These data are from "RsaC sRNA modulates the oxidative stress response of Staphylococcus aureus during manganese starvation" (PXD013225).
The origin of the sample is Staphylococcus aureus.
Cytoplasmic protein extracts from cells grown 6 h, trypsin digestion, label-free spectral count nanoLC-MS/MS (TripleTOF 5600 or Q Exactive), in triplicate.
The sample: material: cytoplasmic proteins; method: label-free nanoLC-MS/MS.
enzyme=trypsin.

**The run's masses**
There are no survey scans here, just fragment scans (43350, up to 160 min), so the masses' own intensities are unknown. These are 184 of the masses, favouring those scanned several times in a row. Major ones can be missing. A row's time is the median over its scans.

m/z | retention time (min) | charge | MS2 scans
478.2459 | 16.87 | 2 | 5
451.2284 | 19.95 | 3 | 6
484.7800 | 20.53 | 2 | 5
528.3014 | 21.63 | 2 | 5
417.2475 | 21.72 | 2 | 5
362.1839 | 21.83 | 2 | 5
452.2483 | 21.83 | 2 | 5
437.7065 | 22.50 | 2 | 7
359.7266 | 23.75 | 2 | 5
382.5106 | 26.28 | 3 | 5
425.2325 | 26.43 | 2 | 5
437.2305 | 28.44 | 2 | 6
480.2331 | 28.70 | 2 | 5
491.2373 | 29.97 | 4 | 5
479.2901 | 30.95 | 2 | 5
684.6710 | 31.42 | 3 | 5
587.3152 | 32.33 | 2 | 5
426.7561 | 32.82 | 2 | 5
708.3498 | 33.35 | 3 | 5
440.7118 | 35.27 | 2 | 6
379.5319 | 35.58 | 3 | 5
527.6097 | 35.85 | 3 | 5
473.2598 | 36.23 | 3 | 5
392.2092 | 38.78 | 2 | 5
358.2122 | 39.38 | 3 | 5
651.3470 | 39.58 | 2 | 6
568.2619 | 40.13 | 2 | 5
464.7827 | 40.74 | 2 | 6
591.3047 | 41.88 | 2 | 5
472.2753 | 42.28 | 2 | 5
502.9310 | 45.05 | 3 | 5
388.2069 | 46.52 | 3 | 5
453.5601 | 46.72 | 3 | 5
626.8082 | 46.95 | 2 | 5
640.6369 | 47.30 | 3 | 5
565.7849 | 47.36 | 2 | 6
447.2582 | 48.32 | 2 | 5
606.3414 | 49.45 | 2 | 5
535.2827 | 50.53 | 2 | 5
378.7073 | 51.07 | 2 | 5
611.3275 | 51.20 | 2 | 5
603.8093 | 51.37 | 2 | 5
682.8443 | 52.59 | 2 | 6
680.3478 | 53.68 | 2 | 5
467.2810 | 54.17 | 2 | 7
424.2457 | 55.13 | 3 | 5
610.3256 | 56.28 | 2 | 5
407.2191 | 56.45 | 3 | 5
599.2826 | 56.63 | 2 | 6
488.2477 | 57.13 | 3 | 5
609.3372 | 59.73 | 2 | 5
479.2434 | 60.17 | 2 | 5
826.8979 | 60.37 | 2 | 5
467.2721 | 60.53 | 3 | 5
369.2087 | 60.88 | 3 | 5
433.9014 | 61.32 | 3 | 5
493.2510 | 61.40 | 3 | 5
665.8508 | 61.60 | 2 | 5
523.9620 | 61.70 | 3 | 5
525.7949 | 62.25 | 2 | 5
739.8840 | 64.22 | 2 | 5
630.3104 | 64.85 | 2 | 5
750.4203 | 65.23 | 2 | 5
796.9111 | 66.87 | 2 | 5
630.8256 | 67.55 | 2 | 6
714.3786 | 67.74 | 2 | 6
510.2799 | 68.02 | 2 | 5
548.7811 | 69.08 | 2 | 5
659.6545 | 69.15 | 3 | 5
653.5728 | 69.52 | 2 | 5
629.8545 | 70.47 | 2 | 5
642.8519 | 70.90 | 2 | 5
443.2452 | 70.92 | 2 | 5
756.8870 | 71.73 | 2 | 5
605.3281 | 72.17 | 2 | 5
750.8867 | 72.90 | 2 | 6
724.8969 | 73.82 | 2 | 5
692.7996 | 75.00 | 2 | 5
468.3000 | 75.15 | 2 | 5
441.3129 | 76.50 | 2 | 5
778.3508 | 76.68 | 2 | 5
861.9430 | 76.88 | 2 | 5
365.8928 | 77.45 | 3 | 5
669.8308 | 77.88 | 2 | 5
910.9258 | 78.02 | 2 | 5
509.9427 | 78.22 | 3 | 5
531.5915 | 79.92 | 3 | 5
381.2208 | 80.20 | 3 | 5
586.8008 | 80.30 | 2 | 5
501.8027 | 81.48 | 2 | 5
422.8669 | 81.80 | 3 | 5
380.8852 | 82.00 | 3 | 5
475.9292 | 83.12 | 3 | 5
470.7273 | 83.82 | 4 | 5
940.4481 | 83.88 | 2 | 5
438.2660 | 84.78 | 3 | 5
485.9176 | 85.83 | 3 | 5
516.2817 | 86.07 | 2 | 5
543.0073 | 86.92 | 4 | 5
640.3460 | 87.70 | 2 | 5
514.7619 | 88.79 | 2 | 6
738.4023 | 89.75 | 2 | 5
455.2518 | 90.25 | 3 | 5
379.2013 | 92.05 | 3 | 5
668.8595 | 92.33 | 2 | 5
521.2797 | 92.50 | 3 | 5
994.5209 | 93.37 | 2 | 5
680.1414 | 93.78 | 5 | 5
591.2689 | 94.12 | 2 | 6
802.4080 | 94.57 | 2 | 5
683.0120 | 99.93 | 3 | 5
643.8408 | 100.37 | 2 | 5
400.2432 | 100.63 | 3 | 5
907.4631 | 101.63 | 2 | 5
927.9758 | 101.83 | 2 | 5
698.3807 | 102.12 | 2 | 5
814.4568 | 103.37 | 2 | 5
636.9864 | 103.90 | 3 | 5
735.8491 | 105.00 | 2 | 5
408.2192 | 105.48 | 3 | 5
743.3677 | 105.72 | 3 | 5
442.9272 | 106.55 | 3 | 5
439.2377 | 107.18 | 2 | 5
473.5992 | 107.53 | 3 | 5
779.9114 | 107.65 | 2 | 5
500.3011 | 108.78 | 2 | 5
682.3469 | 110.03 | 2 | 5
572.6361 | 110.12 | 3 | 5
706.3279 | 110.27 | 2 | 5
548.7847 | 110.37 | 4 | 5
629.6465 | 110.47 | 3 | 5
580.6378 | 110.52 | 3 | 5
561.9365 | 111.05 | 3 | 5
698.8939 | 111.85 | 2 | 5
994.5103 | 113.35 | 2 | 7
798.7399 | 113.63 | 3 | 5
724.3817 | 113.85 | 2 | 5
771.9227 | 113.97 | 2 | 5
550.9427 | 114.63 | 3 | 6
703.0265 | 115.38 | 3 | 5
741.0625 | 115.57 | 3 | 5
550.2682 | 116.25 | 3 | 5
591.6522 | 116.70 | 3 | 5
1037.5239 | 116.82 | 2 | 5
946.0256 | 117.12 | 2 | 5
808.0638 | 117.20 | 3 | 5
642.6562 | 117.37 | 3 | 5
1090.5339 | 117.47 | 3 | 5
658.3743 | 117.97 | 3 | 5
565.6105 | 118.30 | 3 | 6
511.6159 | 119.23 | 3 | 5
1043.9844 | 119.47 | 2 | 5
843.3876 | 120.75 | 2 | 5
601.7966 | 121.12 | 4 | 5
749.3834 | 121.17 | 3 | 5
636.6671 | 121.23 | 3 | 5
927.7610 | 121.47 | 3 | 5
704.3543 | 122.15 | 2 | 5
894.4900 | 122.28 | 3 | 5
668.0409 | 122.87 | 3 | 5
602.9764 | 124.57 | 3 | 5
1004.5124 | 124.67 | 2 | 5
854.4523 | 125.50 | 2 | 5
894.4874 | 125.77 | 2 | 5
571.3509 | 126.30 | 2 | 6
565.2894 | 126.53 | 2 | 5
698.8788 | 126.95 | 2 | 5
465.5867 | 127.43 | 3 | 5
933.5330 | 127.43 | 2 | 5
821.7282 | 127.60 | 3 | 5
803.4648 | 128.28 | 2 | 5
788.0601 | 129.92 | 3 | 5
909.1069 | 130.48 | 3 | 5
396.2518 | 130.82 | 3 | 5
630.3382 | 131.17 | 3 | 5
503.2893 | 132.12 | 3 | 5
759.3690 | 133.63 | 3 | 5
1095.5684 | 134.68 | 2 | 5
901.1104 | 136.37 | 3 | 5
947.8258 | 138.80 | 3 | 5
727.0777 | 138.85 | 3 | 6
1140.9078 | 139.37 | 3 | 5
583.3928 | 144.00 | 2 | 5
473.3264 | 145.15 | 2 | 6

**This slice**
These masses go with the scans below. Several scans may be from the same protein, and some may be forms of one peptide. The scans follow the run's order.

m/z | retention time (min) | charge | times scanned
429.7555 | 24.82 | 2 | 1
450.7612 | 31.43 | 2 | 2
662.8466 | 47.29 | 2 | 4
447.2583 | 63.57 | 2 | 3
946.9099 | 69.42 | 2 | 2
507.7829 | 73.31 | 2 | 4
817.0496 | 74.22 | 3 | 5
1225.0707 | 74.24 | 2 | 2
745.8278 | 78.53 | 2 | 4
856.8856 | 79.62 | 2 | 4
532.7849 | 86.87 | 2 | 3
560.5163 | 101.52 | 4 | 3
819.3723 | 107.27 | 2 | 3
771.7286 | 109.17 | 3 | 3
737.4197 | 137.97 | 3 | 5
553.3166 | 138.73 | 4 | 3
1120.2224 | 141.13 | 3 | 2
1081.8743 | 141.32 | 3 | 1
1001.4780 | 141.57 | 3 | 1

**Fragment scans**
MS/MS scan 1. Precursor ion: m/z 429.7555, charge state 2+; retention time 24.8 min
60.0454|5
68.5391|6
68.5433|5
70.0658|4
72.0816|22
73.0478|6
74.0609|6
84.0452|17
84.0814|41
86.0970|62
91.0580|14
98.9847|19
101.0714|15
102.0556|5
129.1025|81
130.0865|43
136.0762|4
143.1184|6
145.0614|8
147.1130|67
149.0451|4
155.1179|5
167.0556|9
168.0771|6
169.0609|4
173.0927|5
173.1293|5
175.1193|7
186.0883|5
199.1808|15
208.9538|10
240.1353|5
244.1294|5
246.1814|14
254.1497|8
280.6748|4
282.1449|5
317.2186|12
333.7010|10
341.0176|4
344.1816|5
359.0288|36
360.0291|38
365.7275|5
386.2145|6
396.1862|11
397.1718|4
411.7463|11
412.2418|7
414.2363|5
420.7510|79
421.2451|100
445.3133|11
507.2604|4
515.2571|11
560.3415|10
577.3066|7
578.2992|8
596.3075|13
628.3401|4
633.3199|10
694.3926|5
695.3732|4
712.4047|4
Likeliest peptide: QGIDKAVK, 0.99
Protein: Chaperonin GroEL (groEL, P63766)
Peak assignments: 147.11 y1 | 246.18 y2 | 317.22 y3 | 445.31 y4 | 560.34 y5 | 280.67 y5^2 | 365.73 y7^2 | 186.09 b2 | 712.40 b7 | 129.10 y1-H2O | 130.09 y1-NH3 | 168.08 b2-H2O | 169.06 b2-NH3 | 282.14 b3-NH3 | 396.19 b4-H2O | 397.17 b4-NH3 | 596.31 b6-NH3 | 694.39 b7-H2O | 695.37 b7-NH3 | 101.07 a1 | 420.75 prec-H2O^2 | 421.25 prec-NH3^2 | 244.13 int DK | 414.24 int GIDK | 72.08 V immonium | 84.05 Q-NH3 immonium | 84.08 K-NH3 immonium | 86.10 L/I immonium

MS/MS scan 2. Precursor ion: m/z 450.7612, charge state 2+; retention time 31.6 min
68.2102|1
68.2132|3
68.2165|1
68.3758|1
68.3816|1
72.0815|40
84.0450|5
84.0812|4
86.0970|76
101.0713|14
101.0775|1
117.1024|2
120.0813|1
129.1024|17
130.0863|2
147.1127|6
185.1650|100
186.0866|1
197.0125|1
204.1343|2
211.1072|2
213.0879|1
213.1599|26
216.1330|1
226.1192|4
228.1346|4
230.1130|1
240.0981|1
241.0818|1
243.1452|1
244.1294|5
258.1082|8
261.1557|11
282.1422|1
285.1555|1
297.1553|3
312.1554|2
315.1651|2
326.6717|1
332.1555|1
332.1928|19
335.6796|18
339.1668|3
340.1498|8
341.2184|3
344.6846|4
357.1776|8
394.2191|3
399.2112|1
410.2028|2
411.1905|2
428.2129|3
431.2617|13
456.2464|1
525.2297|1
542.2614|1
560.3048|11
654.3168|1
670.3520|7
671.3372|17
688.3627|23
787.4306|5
Likeliest peptide: LVQEVANK, 0.99
Protein: Chaperonin GroEL (groEL, P63766)
Peak assignments: 147.11 y1 | 261.16 y2 | 332.19 y3 | 431.26 y4 | 216.13 y4^2 | 560.30 y5 | 688.36 y6 | 344.68 y6^2 | 787.43 y7 | 394.22 y7^2 | 213.16 b2 | 341.22 b3 | 129.10 y1-H2O | 130.09 y1-NH3 | 243.15 y2-H2O | 244.13 y2-NH3 | 315.17 y3-NH3 | 670.35 y6-H2O | 671.34 y6-NH3 | 335.68 y6-H2O^2 | 185.17 a2 | 186.09 int AN | 228.13 int VQ | 230.11 int QE-CO | 240.10 int QE-H2O | 258.11 int QE | 285.16 int VAN | 339.17 int VQE-H2O | 357.18 int VQE | 428.21 int QEVA | 456.25 int VQEV | 72.08 V immonium | 84.05 E-H2O immonium | 84.08 K-NH3 immonium | 86.10 L/I immonium | 101.07 Q immonium

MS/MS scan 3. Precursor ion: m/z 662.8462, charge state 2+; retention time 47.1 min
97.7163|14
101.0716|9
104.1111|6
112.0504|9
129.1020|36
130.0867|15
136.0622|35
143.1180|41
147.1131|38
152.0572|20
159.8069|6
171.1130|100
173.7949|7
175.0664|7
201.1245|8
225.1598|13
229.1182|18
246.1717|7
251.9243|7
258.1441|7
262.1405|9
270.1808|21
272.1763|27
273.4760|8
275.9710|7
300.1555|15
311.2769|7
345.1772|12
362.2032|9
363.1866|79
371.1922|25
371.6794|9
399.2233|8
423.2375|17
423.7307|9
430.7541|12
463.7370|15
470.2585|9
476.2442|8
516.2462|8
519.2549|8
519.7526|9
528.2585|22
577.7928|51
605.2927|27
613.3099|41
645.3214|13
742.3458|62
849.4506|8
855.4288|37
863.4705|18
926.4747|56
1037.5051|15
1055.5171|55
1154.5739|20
Likeliest peptide: VAVEALHENSQK, 0.99
Protein: Chaperonin GroEL (groEL, P63766)
Peak assignments: 147.11 y1 | 362.20 y3 | 476.24 y4 | 605.29 y5 | 742.35 y6 | 371.68 y6^2 | 855.43 y7 | 926.47 y8 | 463.74 y8^2 | 1055.52 y9 | 528.26 y9^2 | 1154.57 y10 | 577.79 y10^2 | 613.31 y11^2 | 171.11 b2 | 270.18 b3 | 399.22 b4 | 470.26 b5 | 849.45 b8 | 129.10 y1-H2O | 130.09 y1-NH3 | 258.14 y2-NH3 | 345.18 y3-NH3 | 1037.51 y9-H2O | 519.25 y9-H2O^2 | 519.75 y9-NH3^2 | 143.12 a2 | 201.12 int VE-CO | 229.12 int VE | 300.16 int AVE | 371.19 int AVEA | 101.07 Q immonium

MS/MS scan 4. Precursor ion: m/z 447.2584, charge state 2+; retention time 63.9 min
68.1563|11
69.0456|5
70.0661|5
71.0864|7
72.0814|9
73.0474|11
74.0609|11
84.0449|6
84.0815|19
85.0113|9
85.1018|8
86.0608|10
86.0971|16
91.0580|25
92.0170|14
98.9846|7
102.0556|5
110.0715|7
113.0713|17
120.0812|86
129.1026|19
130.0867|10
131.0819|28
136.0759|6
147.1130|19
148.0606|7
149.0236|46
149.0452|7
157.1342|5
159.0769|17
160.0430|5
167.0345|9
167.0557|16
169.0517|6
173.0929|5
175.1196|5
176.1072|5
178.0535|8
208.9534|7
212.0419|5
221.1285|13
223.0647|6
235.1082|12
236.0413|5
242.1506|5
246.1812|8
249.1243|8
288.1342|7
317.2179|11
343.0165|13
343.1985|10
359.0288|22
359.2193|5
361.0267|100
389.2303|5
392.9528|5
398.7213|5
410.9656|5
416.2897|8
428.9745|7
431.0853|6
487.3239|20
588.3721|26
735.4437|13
Likeliest peptide: GTFTAVAVK, 0.99
Protein: Chaperonin GroEL (groEL, P63766)
Peak assignments: 147.11 y1 | 246.18 y2 | 317.22 y3 | 416.29 y4 | 487.32 y5 | 588.37 y6 | 735.44 y7 | 159.08 b2 | 129.10 y1-H2O | 130.09 y1-NH3 | 359.22 y7-H2O^2 | 288.13 b3-H2O | 131.08 a2 | 242.15 int AVA | 343.20 int TAVA | 72.08 V immonium | 74.06 T immonium | 84.08 K-NH3 immonium | 120.08 F immonium

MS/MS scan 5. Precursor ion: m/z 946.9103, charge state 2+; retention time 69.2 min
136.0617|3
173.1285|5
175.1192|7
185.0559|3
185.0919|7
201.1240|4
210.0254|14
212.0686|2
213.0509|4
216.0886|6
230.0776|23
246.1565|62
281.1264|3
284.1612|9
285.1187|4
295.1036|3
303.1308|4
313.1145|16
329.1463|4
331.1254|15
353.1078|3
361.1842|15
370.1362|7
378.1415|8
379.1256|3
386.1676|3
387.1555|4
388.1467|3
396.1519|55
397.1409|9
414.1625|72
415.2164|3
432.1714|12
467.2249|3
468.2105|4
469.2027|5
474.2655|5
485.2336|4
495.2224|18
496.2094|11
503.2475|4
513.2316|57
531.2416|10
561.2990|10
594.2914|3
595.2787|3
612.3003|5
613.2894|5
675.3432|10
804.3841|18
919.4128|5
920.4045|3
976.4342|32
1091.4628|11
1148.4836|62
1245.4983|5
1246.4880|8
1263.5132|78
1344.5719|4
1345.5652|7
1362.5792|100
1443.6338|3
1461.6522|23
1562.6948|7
Likeliest peptide: DNTTVVDGDGDENSIDAR, 0.99
Protein: Chaperonin GroEL (groEL, P63766)
Peak assignments: 175.12 y1 | 246.16 y2 | 361.18 y3 | 474.27 y4 | 561.30 y5 | 675.34 y6 | 804.38 y7 | 919.41 y8 | 976.43 y9 | 1091.46 y10 | 1148.48 y11 | 1263.51 y12 | 1362.58 y13 | 1461.65 y14 | 1562.69 y15 | 230.08 b2 | 331.13 b3 | 432.17 b4 | 531.24 b5 | 1245.50 y12-H2O | 1246.49 y12-NH3 | 1344.57 y13-H2O | 1443.63 y14-H2O | 212.07 b2-H2O | 213.05 b2-NH3 | 313.11 b3-H2O | 414.16 b4-H2O | 513.23 b5-H2O | 612.30 b6-H2O | 613.29 b6-NH3 | 303.13 a3 | 503.25 a5 | 173.13 int TV-CO | 201.12 int TV | 415.22 int TVVD

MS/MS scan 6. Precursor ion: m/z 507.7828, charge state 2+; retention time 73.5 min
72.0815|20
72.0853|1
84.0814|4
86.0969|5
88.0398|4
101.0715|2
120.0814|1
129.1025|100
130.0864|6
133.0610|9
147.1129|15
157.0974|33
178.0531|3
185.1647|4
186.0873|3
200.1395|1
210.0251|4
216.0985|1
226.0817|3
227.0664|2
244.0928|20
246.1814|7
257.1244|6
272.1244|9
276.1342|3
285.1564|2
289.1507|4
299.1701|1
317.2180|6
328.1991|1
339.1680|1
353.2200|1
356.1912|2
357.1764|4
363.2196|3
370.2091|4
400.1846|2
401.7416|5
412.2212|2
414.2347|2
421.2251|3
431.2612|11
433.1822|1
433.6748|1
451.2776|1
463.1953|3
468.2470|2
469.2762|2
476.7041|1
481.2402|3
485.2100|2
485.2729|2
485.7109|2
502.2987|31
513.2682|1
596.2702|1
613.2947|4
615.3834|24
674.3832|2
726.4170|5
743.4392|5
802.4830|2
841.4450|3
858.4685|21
Likeliest peptide: GVDQLANAVK, 0.99
Protein: Chaperonin GroEL (groEL, P63766)
Peak assignments: 147.11 y1 | 246.18 y2 | 317.22 y3 | 431.26 y4 | 502.30 y5 | 615.38 y6 | 743.44 y7 | 858.47 y8 | 157.10 b2 | 272.12 b3 | 400.18 b4 | 513.27 b5 | 130.09 y1-NH3 | 414.23 y4-NH3 | 485.27 y5-NH3 | 726.42 y7-NH3 | 841.45 y8-NH3 | 421.23 y8-NH3^2 | 129.10 a2 | 186.09 int AN | 216.10 int DQ-CO | 244.09 int DQ | 257.12 int ANA | 285.16 int NAV | 299.17 int LAN | 356.19 int ANAV | 357.18 int DQL | 370.21 int LANA | 72.08 V immonium | 84.08 K-NH3 immonium | 86.10 L/I immonium | 88.04 D immonium | 101.07 Q immonium

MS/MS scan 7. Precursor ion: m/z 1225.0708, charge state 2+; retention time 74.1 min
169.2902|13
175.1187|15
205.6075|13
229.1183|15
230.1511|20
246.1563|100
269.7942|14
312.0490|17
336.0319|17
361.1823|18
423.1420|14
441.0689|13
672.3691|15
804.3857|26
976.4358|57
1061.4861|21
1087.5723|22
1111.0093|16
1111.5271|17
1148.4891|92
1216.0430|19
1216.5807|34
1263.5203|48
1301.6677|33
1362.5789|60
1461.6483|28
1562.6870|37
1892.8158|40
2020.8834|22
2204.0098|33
Against scan 5, the neutral mass is about 556.32 Da heavier. The peaks in common include that scan's y3, y7, y9, y11, y12, y13, y14 and y15. Moved by the same mass: scan 5's b5 to 1087.57 (b10 here).
Likeliest peptide: VEVTKDNTTVVDGDGDENSIDAR, 0.99
Protein: Chaperonin GroEL (groEL, P63766)
Peak assignments: 175.12 y1 | 246.16 y2 | 361.18 y3 | 804.39 y7 | 976.44 y9 | 1148.49 y11 | 1263.52 y12 | 1362.58 y13 | 1461.65 y14 | 1562.69 y15 | 1892.82 y18 | 2020.88 y19 | 1061.49 y20^2 | 1111.01 y21^2 | 229.12 b2 | 672.37 b6 | 1087.57 b10 | 1301.67 b12 | 2204.01 b21 | 1216.04 prec-H2O^2 | 1216.58 prec-NH3^2 | 230.15 int TK

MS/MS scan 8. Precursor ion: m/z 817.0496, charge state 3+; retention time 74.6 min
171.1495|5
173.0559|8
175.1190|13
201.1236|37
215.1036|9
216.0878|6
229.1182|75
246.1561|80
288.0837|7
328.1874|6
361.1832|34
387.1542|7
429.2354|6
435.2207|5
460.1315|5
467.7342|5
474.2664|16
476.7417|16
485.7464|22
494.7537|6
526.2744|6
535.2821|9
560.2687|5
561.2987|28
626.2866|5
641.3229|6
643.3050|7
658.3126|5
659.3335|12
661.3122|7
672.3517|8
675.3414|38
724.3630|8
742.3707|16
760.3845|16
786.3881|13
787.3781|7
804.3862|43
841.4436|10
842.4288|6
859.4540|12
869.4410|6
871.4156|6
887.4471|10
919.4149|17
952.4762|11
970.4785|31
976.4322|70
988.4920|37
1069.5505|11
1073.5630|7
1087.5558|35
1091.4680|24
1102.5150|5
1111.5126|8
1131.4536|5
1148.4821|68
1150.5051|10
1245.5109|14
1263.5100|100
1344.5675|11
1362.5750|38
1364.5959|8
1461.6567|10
Same neutral mass as scan 7, in a different charge state. The peaks in common include that scan's y2, y3, y7, y9, y11, y12, y13 and y14.
Likeliest peptide: VEVTKDNTTVVDGDGDENSIDAR, 0.99
Protein: Chaperonin GroEL (groEL, P63766)
Peak assignments: 175.12 y1 | 246.16 y2 | 361.18 y3 | 474.27 y4 | 561.30 y5 | 675.34 y6 | 804.39 y7 | 919.41 y8 | 976.43 y9 | 1091.47 y10 | 1148.48 y11 | 1263.51 y12 | 1362.58 y13 | 1461.66 y14 | 229.12 b2 | 328.19 b3 | 429.24 b4 | 672.35 b6 | 887.45 b8 | 988.49 b9 | 494.75 b9^2 | 1087.56 b10 | 658.31 y6-NH3 | 1131.45 y11-NH3 | 1245.51 y12-H2O | 1344.57 y13-H2O | 869.44 b8-H2O | 435.22 b8-H2O^2 | 970.48 b9-H2O | 485.75 b9-H2O^2 | 1069.55 b10-H2O | 535.28 b10-H2O^2 | 201.12 a2 | 859.45 a8 | 173.06 int DG | 215.10 int VD | 288.08 int DGD | 387.15 int VDGD

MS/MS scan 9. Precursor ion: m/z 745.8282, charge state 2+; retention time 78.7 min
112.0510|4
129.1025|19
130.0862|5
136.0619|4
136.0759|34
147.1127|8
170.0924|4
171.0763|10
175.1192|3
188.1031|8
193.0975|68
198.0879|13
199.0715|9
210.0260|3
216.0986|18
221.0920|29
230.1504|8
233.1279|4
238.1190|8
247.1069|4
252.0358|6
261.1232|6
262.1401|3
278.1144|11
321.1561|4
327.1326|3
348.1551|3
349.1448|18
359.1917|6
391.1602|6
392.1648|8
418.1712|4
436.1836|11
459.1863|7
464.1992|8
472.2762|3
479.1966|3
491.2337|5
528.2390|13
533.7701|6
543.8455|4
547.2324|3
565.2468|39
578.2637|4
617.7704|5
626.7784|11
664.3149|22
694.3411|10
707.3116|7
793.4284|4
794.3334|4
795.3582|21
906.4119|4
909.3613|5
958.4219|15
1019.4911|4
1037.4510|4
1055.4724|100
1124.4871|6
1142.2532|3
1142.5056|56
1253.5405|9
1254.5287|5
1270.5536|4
Likeliest peptide: GYQSPYMVTDSDK, 0.99
Protein: Chaperonin GroEL (groEL, P63766)
Peak assignments: 147.11 y1 | 262.14 y2 | 464.20 y4 | 565.25 y5 | 664.31 y6 | 795.36 y7 | 958.42 y8 | 1055.47 y9 | 528.24 y9^2 | 1142.51 y10 | 1270.55 y11 | 221.09 b2 | 436.18 b4 | 129.10 y1-H2O | 130.09 y1-NH3 | 547.23 y5-H2O | 1253.54 y11-NH3 | 626.78 y11-H2O^2 | 418.17 b4-H2O | 193.10 a2 | 321.16 a3 | 188.10 int QS-CO | 198.09 int QS-H2O | 216.10 int QS | 233.13 int PY-CO | 261.12 int PY | 348.16 int SPY | 392.16 int PYM | 479.20 int SPYM | 491.23 int PYMV | 707.31 int PYMVTD | 136.08 Y immonium

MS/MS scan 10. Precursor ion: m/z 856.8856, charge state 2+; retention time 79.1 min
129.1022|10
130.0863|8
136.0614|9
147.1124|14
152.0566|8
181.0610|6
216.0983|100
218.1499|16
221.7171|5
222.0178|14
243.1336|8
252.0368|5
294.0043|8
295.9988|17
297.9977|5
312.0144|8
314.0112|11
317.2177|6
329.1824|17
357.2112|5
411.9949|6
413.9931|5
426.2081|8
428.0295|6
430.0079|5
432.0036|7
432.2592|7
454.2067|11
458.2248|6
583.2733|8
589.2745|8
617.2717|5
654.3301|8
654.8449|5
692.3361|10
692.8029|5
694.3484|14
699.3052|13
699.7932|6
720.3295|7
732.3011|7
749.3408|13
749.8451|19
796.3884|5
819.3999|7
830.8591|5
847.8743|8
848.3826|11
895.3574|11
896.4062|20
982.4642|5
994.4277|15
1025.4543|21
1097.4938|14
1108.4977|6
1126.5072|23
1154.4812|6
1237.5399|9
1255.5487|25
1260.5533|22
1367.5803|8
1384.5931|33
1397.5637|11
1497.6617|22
Likeliest peptide: SQIEETESDFDREK, 0.99
Protein: Chaperonin GroEL (groEL, P63766)
Peak assignments: 147.11 y1 | 432.26 y3 | 694.35 y5 | 896.41 y7 | 1025.45 y8 | 1126.51 y9 | 1255.55 y10 | 1384.59 y11 | 692.80 y11^2 | 1497.66 y12 | 749.34 y12^2 | 216.10 b2 | 329.18 b3 | 458.22 b4 | 129.10 y1-H2O | 130.09 y1-NH3 | 1108.50 y9-H2O | 1237.54 y10-H2O | 1367.58 y11-NH3 | 847.87 prec-H2O^2 | 848.38 prec-NH3^2 | 243.13 int IE | 749.85 y12^2 M+1
Probable second peptide in the scan: GATSHYDYVC[+57.0215]NEVAK [z=2] - 218.15 y2 | 317.22 y3 | 454.21 b5 | 617.27 b6 | 732.30 b7 | 819.40 y7 | 895.36 b8 | 982.46 y8 | 994.43 b9 | 1097.49 y9 | 1260.55 y10

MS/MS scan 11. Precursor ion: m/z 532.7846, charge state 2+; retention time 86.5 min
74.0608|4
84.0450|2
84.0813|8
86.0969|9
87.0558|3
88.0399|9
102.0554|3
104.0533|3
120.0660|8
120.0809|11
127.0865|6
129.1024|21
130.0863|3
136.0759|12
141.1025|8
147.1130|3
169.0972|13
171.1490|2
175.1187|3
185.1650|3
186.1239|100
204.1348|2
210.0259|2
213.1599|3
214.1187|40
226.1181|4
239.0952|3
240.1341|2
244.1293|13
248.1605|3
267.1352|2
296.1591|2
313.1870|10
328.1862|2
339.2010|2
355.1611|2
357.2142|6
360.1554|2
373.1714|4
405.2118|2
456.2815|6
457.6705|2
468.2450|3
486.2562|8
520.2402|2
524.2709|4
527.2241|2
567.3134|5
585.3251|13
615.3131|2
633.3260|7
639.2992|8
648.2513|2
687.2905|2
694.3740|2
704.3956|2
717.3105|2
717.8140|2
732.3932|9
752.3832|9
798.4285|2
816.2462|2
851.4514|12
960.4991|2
Likeliest peptide: NVVLDKEFT, 0.99
Protein: Chaperonin GroEL (groEL, P63766)
Peak assignments: 120.07 y1 | 267.14 y2 | 524.27 y4 | 639.30 y5 | 752.38 y6 | 851.45 y7 | 214.12 b2 | 313.19 b3 | 798.43 b7 | 102.06 y1-H2O | 296.16 b3-NH3 | 87.06 a1 | 186.12 a2 | 185.17 int VL-CO | 213.16 int VL | 244.13 int DK | 328.19 int VLD | 355.16 int DKE-H2O | 357.21 int LDK | 373.17 int DKE | 405.21 int KEF | 456.28 int VLDK | 486.26 int LDKE | 520.24 int DKEF | 74.06 T immonium | 84.05 E-H2O immonium | 84.08 K-NH3 immonium | 86.10 L/I immonium | 88.04 D immonium | 120.08 F immonium

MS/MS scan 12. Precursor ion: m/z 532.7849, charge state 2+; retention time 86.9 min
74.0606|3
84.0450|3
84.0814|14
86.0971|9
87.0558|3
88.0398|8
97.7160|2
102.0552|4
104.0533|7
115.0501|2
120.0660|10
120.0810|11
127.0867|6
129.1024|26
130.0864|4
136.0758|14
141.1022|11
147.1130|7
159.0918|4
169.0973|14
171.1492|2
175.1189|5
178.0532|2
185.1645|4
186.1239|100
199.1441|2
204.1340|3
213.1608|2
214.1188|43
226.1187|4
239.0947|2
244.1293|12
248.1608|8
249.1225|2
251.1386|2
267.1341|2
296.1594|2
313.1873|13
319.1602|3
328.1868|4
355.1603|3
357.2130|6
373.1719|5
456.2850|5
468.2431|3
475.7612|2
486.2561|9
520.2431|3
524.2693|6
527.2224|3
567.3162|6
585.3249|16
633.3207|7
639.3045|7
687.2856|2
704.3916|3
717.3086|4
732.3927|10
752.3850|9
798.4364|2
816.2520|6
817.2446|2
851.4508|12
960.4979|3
The same precursor as scan 11 and at about the same time. Shared peaks include that scan's b3, b7, y1, y2, y4, y5, y6 and y7.
Likeliest peptide: NVVLDKEFT, 0.99
Protein: Chaperonin GroEL (groEL, P63766)
Peak assignments: 120.07 y1 | 267.13 y2 | 524.27 y4 | 639.30 y5 | 752.39 y6 | 851.45 y7 | 475.76 y8^2 | 214.12 b2 | 313.19 b3 | 798.44 b7 | 102.06 y1-H2O | 249.12 y2-H2O | 296.16 b3-NH3 | 87.06 a1 | 186.12 a2 | 171.15 int VV-CO | 185.16 int VL-CO | 199.14 int VV | 213.16 int VL | 244.13 int DK | 328.19 int VLD | 355.16 int DKE-H2O | 357.21 int LDK | 373.17 int DKE | 456.29 int VLDK | 486.26 int LDKE | 520.24 int DKEF | 74.06 T immonium | 84.05 E-H2O immonium | 84.08 K-NH3 immonium | 86.10 L/I immonium | 88.04 D immonium | 120.08 F immonium

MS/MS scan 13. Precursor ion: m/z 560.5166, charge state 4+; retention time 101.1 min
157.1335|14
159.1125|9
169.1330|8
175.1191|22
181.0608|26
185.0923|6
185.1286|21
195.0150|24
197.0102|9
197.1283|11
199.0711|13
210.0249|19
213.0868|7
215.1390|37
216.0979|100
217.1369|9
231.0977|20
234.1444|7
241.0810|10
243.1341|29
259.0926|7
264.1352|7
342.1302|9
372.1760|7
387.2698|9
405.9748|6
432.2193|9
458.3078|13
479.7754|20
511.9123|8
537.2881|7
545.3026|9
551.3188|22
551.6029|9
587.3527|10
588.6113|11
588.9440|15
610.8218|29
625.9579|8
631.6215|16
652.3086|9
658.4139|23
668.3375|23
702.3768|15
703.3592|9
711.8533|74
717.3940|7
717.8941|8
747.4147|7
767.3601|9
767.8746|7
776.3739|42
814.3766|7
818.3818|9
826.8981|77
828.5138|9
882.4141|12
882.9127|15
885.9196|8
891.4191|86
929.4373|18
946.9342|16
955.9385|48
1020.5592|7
Likeliest peptide: SQIEETESDFDREKLQER, 0.99
Protein: Chaperonin GroEL (groEL, P63766)
Peak assignments: 175.12 y1 | 432.22 y3 | 545.30 y4 | 479.78 y7^2 | 537.29 y8^2 | 610.82 y9^2 | 668.34 y10^2 | 711.85 y11^2 | 776.37 y12^2 | 826.90 y13^2 | 551.60 y13^3 | 891.42 y14^2 | 955.94 y15^2 | 216.10 b2 | 818.38 y13-NH3^2 | 882.41 y14-H2O^2 | 882.91 y14-NH3^2 | 946.93 y15-H2O^2 | 199.07 b2-NH3 | 213.09 int ET-H2O | 215.14 int IE-CO | 231.10 int ET | 241.08 int EE-H2O | 243.13 int IE | 259.09 int EE | 372.18 int IEE

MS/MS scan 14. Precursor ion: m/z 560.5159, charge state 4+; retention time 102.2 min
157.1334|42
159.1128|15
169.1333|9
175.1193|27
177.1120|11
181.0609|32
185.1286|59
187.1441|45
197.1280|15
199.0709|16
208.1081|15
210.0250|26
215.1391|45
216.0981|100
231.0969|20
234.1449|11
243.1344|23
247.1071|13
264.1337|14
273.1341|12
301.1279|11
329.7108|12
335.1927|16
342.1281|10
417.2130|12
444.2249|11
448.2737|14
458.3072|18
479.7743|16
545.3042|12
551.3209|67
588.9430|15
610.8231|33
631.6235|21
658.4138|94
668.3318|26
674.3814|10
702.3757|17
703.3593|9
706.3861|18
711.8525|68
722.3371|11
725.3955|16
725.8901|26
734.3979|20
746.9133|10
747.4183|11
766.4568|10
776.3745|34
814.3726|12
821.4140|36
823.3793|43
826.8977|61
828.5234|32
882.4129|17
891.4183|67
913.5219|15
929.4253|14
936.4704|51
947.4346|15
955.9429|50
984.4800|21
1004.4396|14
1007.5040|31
Same precursor as scan 13. Shared peaks include that scan's y7^2, y9^2, y10^2, y11^2, y12^2, y13^2, y14^2 and y15^2.
Likeliest peptide: SQIEETESDFDREKLQER, 0.99
Protein: Chaperonin GroEL (groEL, P63766)
Peak assignments: 175.12 y1 | 545.30 y4 | 479.77 y7^2 | 610.82 y9^2 | 668.33 y10^2 | 711.85 y11^2 | 776.37 y12^2 | 826.90 y13^2 | 891.42 y14^2 | 955.94 y15^2 | 216.10 b2 | 882.41 y14-H2O^2 | 947.43 y15-NH3^2 | 199.07 b2-NH3

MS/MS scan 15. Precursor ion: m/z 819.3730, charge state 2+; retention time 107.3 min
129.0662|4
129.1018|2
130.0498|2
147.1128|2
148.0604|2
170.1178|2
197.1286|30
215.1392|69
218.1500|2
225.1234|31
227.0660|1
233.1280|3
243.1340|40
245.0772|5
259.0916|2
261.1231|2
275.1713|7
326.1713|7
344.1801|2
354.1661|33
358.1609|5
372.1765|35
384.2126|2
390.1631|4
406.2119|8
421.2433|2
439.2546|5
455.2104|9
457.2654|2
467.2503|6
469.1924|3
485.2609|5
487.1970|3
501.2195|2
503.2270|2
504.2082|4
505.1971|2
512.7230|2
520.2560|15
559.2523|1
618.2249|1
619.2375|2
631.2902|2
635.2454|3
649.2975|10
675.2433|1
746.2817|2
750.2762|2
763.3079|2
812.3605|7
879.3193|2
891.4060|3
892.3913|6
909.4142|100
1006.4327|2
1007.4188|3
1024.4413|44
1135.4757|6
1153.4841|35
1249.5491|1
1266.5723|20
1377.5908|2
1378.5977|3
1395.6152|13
Likeliest peptide: EIELEDPYENMGAK, 0.99
Protein: Chaperonin GroEL (groEL, P63766)
Peak assignments: 147.11 y1 | 218.15 y2 | 275.17 y3 | 406.21 y4 | 520.26 y5 | 649.30 y6 | 812.36 y7 | 909.41 y8 | 455.21 y8^2 | 1024.44 y9 | 512.72 y9^2 | 1153.48 y10 | 1266.57 y11 | 1395.62 y12 | 243.13 b2 | 372.18 b3 | 485.26 b4 | 129.10 y1-H2O | 503.23 y5-NH3 | 631.29 y6-H2O | 891.41 y8-H2O | 892.39 y8-NH3 | 1006.43 y9-H2O | 1007.42 y9-NH3 | 504.21 y9-NH3^2 | 1135.48 y10-H2O | 1249.55 y11-NH3 | 1377.59 y12-H2O | 225.12 b2-H2O | 354.17 b3-H2O | 467.25 b4-H2O | 215.14 a2 | 344.18 a3 | 457.27 a4 | 129.07 int GA | 227.07 int ED-H2O | 233.13 int PY-CO | 245.08 int ED | 261.12 int PY | 358.16 int LED | 390.16 int PYE | 635.25 int PYENM | 1378.60 y12-H2O M+1

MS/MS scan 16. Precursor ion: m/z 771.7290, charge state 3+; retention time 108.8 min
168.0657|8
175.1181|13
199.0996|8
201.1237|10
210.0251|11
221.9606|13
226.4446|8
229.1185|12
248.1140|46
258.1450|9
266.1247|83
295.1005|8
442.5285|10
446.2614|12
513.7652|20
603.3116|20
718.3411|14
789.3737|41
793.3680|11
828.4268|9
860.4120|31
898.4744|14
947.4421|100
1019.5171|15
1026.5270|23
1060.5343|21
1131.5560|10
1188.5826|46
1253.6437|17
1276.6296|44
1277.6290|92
Likeliest peptide: VENKNEIAQVGAISAADEEIGR, 0.99
Protein: Chaperonin GroEL (groEL, P63766)
Peak assignments: 175.12 y1 | 603.31 y5 | 718.34 y6 | 789.37 y7 | 860.41 y8 | 947.44 y9 | 1060.53 y10 | 1131.56 y11 | 1188.58 y12 | 229.12 b2 | 898.47 b8 | 1026.53 b9 | 513.77 b9^2 | 1253.64 b12 | 201.12 a2

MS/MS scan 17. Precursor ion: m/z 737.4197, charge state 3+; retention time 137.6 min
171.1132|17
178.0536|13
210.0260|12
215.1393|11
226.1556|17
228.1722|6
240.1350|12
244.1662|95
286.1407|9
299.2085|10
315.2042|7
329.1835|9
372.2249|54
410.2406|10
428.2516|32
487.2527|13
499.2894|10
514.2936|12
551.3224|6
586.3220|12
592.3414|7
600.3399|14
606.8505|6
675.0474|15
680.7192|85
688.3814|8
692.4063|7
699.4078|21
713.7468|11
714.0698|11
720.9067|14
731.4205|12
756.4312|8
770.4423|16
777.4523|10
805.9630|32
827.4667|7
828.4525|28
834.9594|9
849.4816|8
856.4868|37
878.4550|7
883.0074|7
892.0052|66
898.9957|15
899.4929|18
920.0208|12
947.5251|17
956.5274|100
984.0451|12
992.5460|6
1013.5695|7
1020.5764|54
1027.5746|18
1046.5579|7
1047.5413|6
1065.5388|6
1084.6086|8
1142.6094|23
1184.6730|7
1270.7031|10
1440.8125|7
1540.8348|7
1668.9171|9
Likeliest peptide: unknown

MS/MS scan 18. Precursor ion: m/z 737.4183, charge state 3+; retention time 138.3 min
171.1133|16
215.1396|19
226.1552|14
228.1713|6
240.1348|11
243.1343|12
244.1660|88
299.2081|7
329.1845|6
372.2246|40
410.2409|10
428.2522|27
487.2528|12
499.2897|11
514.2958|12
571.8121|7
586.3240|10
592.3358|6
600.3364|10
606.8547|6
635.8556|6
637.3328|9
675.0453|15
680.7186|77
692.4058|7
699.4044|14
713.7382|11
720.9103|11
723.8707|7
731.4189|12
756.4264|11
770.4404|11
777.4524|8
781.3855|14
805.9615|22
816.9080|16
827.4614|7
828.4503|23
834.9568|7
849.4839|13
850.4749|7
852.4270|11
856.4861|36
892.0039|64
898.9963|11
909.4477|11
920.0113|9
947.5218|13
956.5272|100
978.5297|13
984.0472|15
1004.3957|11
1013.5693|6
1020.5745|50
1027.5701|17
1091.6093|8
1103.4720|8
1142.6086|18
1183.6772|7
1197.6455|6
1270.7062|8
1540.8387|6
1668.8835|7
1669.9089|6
Likeliest peptide: not identified

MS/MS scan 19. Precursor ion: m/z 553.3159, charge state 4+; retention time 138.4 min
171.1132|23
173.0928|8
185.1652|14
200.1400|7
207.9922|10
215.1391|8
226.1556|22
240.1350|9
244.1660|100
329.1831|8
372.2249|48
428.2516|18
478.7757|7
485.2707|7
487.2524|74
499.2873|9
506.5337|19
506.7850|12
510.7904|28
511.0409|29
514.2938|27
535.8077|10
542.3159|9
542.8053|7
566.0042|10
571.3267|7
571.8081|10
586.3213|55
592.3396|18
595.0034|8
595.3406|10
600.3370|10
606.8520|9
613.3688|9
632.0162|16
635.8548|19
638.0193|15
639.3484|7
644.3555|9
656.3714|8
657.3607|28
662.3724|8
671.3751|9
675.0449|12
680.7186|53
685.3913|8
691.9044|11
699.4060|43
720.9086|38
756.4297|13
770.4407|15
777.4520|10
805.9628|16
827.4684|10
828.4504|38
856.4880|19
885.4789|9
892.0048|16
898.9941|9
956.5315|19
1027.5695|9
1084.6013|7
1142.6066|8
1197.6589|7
Likeliest peptide: no peptide assigned

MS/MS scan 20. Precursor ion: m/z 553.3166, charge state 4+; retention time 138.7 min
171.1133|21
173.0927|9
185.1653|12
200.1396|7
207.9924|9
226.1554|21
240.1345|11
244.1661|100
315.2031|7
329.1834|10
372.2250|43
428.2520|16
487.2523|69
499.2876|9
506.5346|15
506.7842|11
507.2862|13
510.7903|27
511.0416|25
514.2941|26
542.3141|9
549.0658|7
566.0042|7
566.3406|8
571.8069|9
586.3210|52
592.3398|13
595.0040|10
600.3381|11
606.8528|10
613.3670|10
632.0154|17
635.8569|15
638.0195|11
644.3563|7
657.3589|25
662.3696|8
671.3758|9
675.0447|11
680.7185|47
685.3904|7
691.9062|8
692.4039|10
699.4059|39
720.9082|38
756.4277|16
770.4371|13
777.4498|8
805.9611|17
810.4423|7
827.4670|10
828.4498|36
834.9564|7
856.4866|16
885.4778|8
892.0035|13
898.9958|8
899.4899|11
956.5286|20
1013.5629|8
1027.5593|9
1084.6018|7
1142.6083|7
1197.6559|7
Likeliest peptide: none found

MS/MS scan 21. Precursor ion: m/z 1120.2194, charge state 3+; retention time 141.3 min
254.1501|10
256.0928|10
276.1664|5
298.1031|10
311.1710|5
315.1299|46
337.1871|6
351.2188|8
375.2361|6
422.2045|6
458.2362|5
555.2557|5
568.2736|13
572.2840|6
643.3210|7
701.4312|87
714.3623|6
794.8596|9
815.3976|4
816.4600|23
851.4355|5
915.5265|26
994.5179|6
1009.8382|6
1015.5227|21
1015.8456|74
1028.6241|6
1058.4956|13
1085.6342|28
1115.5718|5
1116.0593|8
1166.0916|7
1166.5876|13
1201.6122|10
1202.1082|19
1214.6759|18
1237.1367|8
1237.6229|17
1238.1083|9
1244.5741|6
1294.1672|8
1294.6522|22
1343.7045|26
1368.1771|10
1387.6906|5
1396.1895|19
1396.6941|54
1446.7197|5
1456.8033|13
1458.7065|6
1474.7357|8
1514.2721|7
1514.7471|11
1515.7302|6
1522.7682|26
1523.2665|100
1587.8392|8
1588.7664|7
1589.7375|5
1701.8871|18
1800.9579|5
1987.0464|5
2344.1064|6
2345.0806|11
Likeliest peptide: NAEPGVGFNAATNEWVNMLEEGIVDPTKVTR, 0.99
Protein: a variant or close relative of Chaperonin GroEL (groEL, P63766)
Peak assignments: 276.17 y2 | 375.24 y3 | 701.43 y6 | 351.22 y6^2 | 816.46 y7 | 915.53 y8 | 1028.62 y9 | 1085.63 y10 | 1214.68 y11 | 1343.70 y12 | 1456.80 y13 | 1587.84 y14 | 1701.89 y15 | 851.44 y15^2 | 1800.96 y16 | 1987.05 y17 | 1115.57 y19^2 | 1166.09 y20^2 | 1201.61 y21^2 | 1237.14 y22^2 | 1396.19 y25^2 | 1522.77 y28^2 | 315.13 b3 | 568.27 b6 | 1387.69 y25-NH3^2 | 1514.27 y28-NH3^2 | 298.10 b3-NH3 | 254.15 int PGV | 311.17 int PGVG | 572.28 int PGVGFN | 1166.59 y20^2 M+1 | 1202.11 y21^2 M+1 | 1396.69 y25^2 M+1

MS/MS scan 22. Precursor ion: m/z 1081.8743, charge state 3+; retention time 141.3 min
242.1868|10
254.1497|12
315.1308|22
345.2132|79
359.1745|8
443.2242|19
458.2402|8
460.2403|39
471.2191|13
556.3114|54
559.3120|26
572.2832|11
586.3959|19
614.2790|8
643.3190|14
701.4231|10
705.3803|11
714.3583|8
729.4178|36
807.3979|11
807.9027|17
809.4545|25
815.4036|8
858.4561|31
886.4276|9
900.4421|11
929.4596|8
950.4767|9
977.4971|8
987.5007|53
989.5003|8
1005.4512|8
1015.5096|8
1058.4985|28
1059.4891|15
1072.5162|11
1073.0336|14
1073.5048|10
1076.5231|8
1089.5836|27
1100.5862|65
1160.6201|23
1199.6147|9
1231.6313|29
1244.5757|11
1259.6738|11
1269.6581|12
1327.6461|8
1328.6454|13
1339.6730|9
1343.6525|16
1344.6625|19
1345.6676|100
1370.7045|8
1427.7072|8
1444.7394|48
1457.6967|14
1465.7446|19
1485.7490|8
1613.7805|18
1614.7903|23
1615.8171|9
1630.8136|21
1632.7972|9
Likeliest peptide: LKNAEPGVGFNAATNEWVNMLEEGIVDPTK, 0.99
Protein: a variant or close relative of Chaperonin GroEL (groEL, P63766)
Peak assignments: 345.21 y3 | 460.24 y4 | 559.31 y5 | 729.42 y7 | 858.46 y8 | 987.50 y9 | 1100.59 y10 | 1231.63 y11 | 1345.67 y12 | 1444.74 y13 | 1630.81 y14 | 1344.66 y25^2 | 242.19 b2 | 556.31 b5 | 809.45 b8 | 1269.66 b13 | 1370.70 b14 | 1613.78 b16 | 807.40 b16^2 | 900.44 b17^2 | 1072.52 b20^2 | 1327.65 y12-H2O | 1328.65 y12-NH3 | 1427.71 y13-NH3 | 714.36 y13-NH3^2 | 254.15 int PGV | 315.13 int NAE | 359.17 int NML | 443.22 int KNAE | 458.24 int VNML | 572.28 int PGVGFN | 807.90 b16^2 M+1 | 1614.79 b16 M+1

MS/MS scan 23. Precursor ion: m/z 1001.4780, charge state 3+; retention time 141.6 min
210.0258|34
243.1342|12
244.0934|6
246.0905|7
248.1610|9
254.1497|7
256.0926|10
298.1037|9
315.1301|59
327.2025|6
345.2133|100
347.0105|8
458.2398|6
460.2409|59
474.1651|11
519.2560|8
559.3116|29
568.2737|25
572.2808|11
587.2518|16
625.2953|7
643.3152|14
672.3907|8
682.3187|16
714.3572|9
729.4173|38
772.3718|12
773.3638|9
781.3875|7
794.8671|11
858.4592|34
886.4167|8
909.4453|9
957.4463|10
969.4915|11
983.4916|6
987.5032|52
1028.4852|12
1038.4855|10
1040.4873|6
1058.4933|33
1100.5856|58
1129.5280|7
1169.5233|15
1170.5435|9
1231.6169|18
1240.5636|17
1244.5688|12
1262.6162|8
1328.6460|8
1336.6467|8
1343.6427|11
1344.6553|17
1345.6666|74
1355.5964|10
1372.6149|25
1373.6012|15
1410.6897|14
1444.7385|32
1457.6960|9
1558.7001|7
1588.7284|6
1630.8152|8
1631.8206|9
Compared with scan 22, the neutral mass is about 241.19 Da lighter. The peaks in common include scan 22's y8, y9, y10, y11, y12, y13, y14 and y25^2. Shifted by that mass: scan 22's b5 to 315.13 (b3 here), b8 to 568.27 (b6 here), b13 to 1028.49 (b11 here), b14 to 1129.53 (b12 here), b16 to 1372.61 (b14 here).
Likeliest peptide: NAEPGVGFNAATNEWVNMLEEGIVDPTK, 0.99
Protein: a variant or close relative of Chaperonin GroEL (groEL, P63766)
Peak assignments: 248.16 y2 | 345.21 y3 | 460.24 y4 | 559.31 y5 | 672.39 y6 | 729.42 y7 | 858.46 y8 | 987.50 y9 | 1100.59 y10 | 1231.62 y11 | 1345.67 y12 | 1444.74 y13 | 1630.82 y14 | 1344.66 y25^2 | 315.13 b3 | 568.27 b6 | 625.30 b7 | 772.37 b8 | 886.42 b9 | 957.45 b10 | 1028.49 b11 | 1129.53 b12 | 1372.61 b14 | 1558.70 b15 | 327.20 y3-H2O | 969.49 y9-H2O | 1328.65 y12-NH3 | 714.36 y13-NH3^2 | 298.10 b3-NH3 | 1355.60 b14-NH3 | 243.13 int LE | 244.09 int NE | 246.09 int NM | 254.15 int PGV | 458.24 int PGVGF | 572.28 int PGVGFN | 1631.82 y14 M+1

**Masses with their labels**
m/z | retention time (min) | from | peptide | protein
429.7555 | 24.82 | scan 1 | QGIDKAVK | groEL
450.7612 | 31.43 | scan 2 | LVQEVANK | groEL
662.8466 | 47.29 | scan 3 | VAVEALHENSQK | groEL
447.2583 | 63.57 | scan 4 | GTFTAVAVK | groEL
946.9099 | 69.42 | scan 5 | DNTTVVDGDGDENSIDAR | groEL
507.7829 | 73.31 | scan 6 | GVDQLANAVK | groEL
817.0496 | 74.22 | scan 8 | VEVTKDNTTVVDGDGDENSIDAR | groEL
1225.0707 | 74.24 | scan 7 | VEVTKDNTTVVDGDGDENSIDAR | groEL
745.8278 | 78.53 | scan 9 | GYQSPYMVTDSDK | groEL
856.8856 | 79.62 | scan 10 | SQIEETESDFDREK | groEL
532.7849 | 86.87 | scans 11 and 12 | NVVLDKEFT | groEL
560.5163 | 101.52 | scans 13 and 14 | SQIEETESDFDREKLQER | groEL
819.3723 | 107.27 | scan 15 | EIELEDPYENMGAK | groEL
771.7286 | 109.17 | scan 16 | VENKNEIAQVGAISAADEEIGR | groEL
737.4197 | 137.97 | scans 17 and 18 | no label | -
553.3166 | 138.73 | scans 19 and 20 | no label | -
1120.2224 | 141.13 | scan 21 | NAEPGVGFNAATNEWVNMLEEGIVDPTKVTR | a variant or close relative of groEL
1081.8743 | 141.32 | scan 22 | LKNAEPGVGFNAATNEWVNMLEEGIVDPTK | a variant or close relative of groEL
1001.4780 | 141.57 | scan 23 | NAEPGVGFNAATNEWVNMLEEGIVDPTK | a variant or close relative of groEL

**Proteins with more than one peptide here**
- Scans 1, 2, 3, 4, 5, 6, 7, 8, 9, 10, 11, 12, 13, 14, 15, 16, 21, 22 and 23: 16 peptides of Chaperonin GroEL (groEL, P63766) or of its close relatives.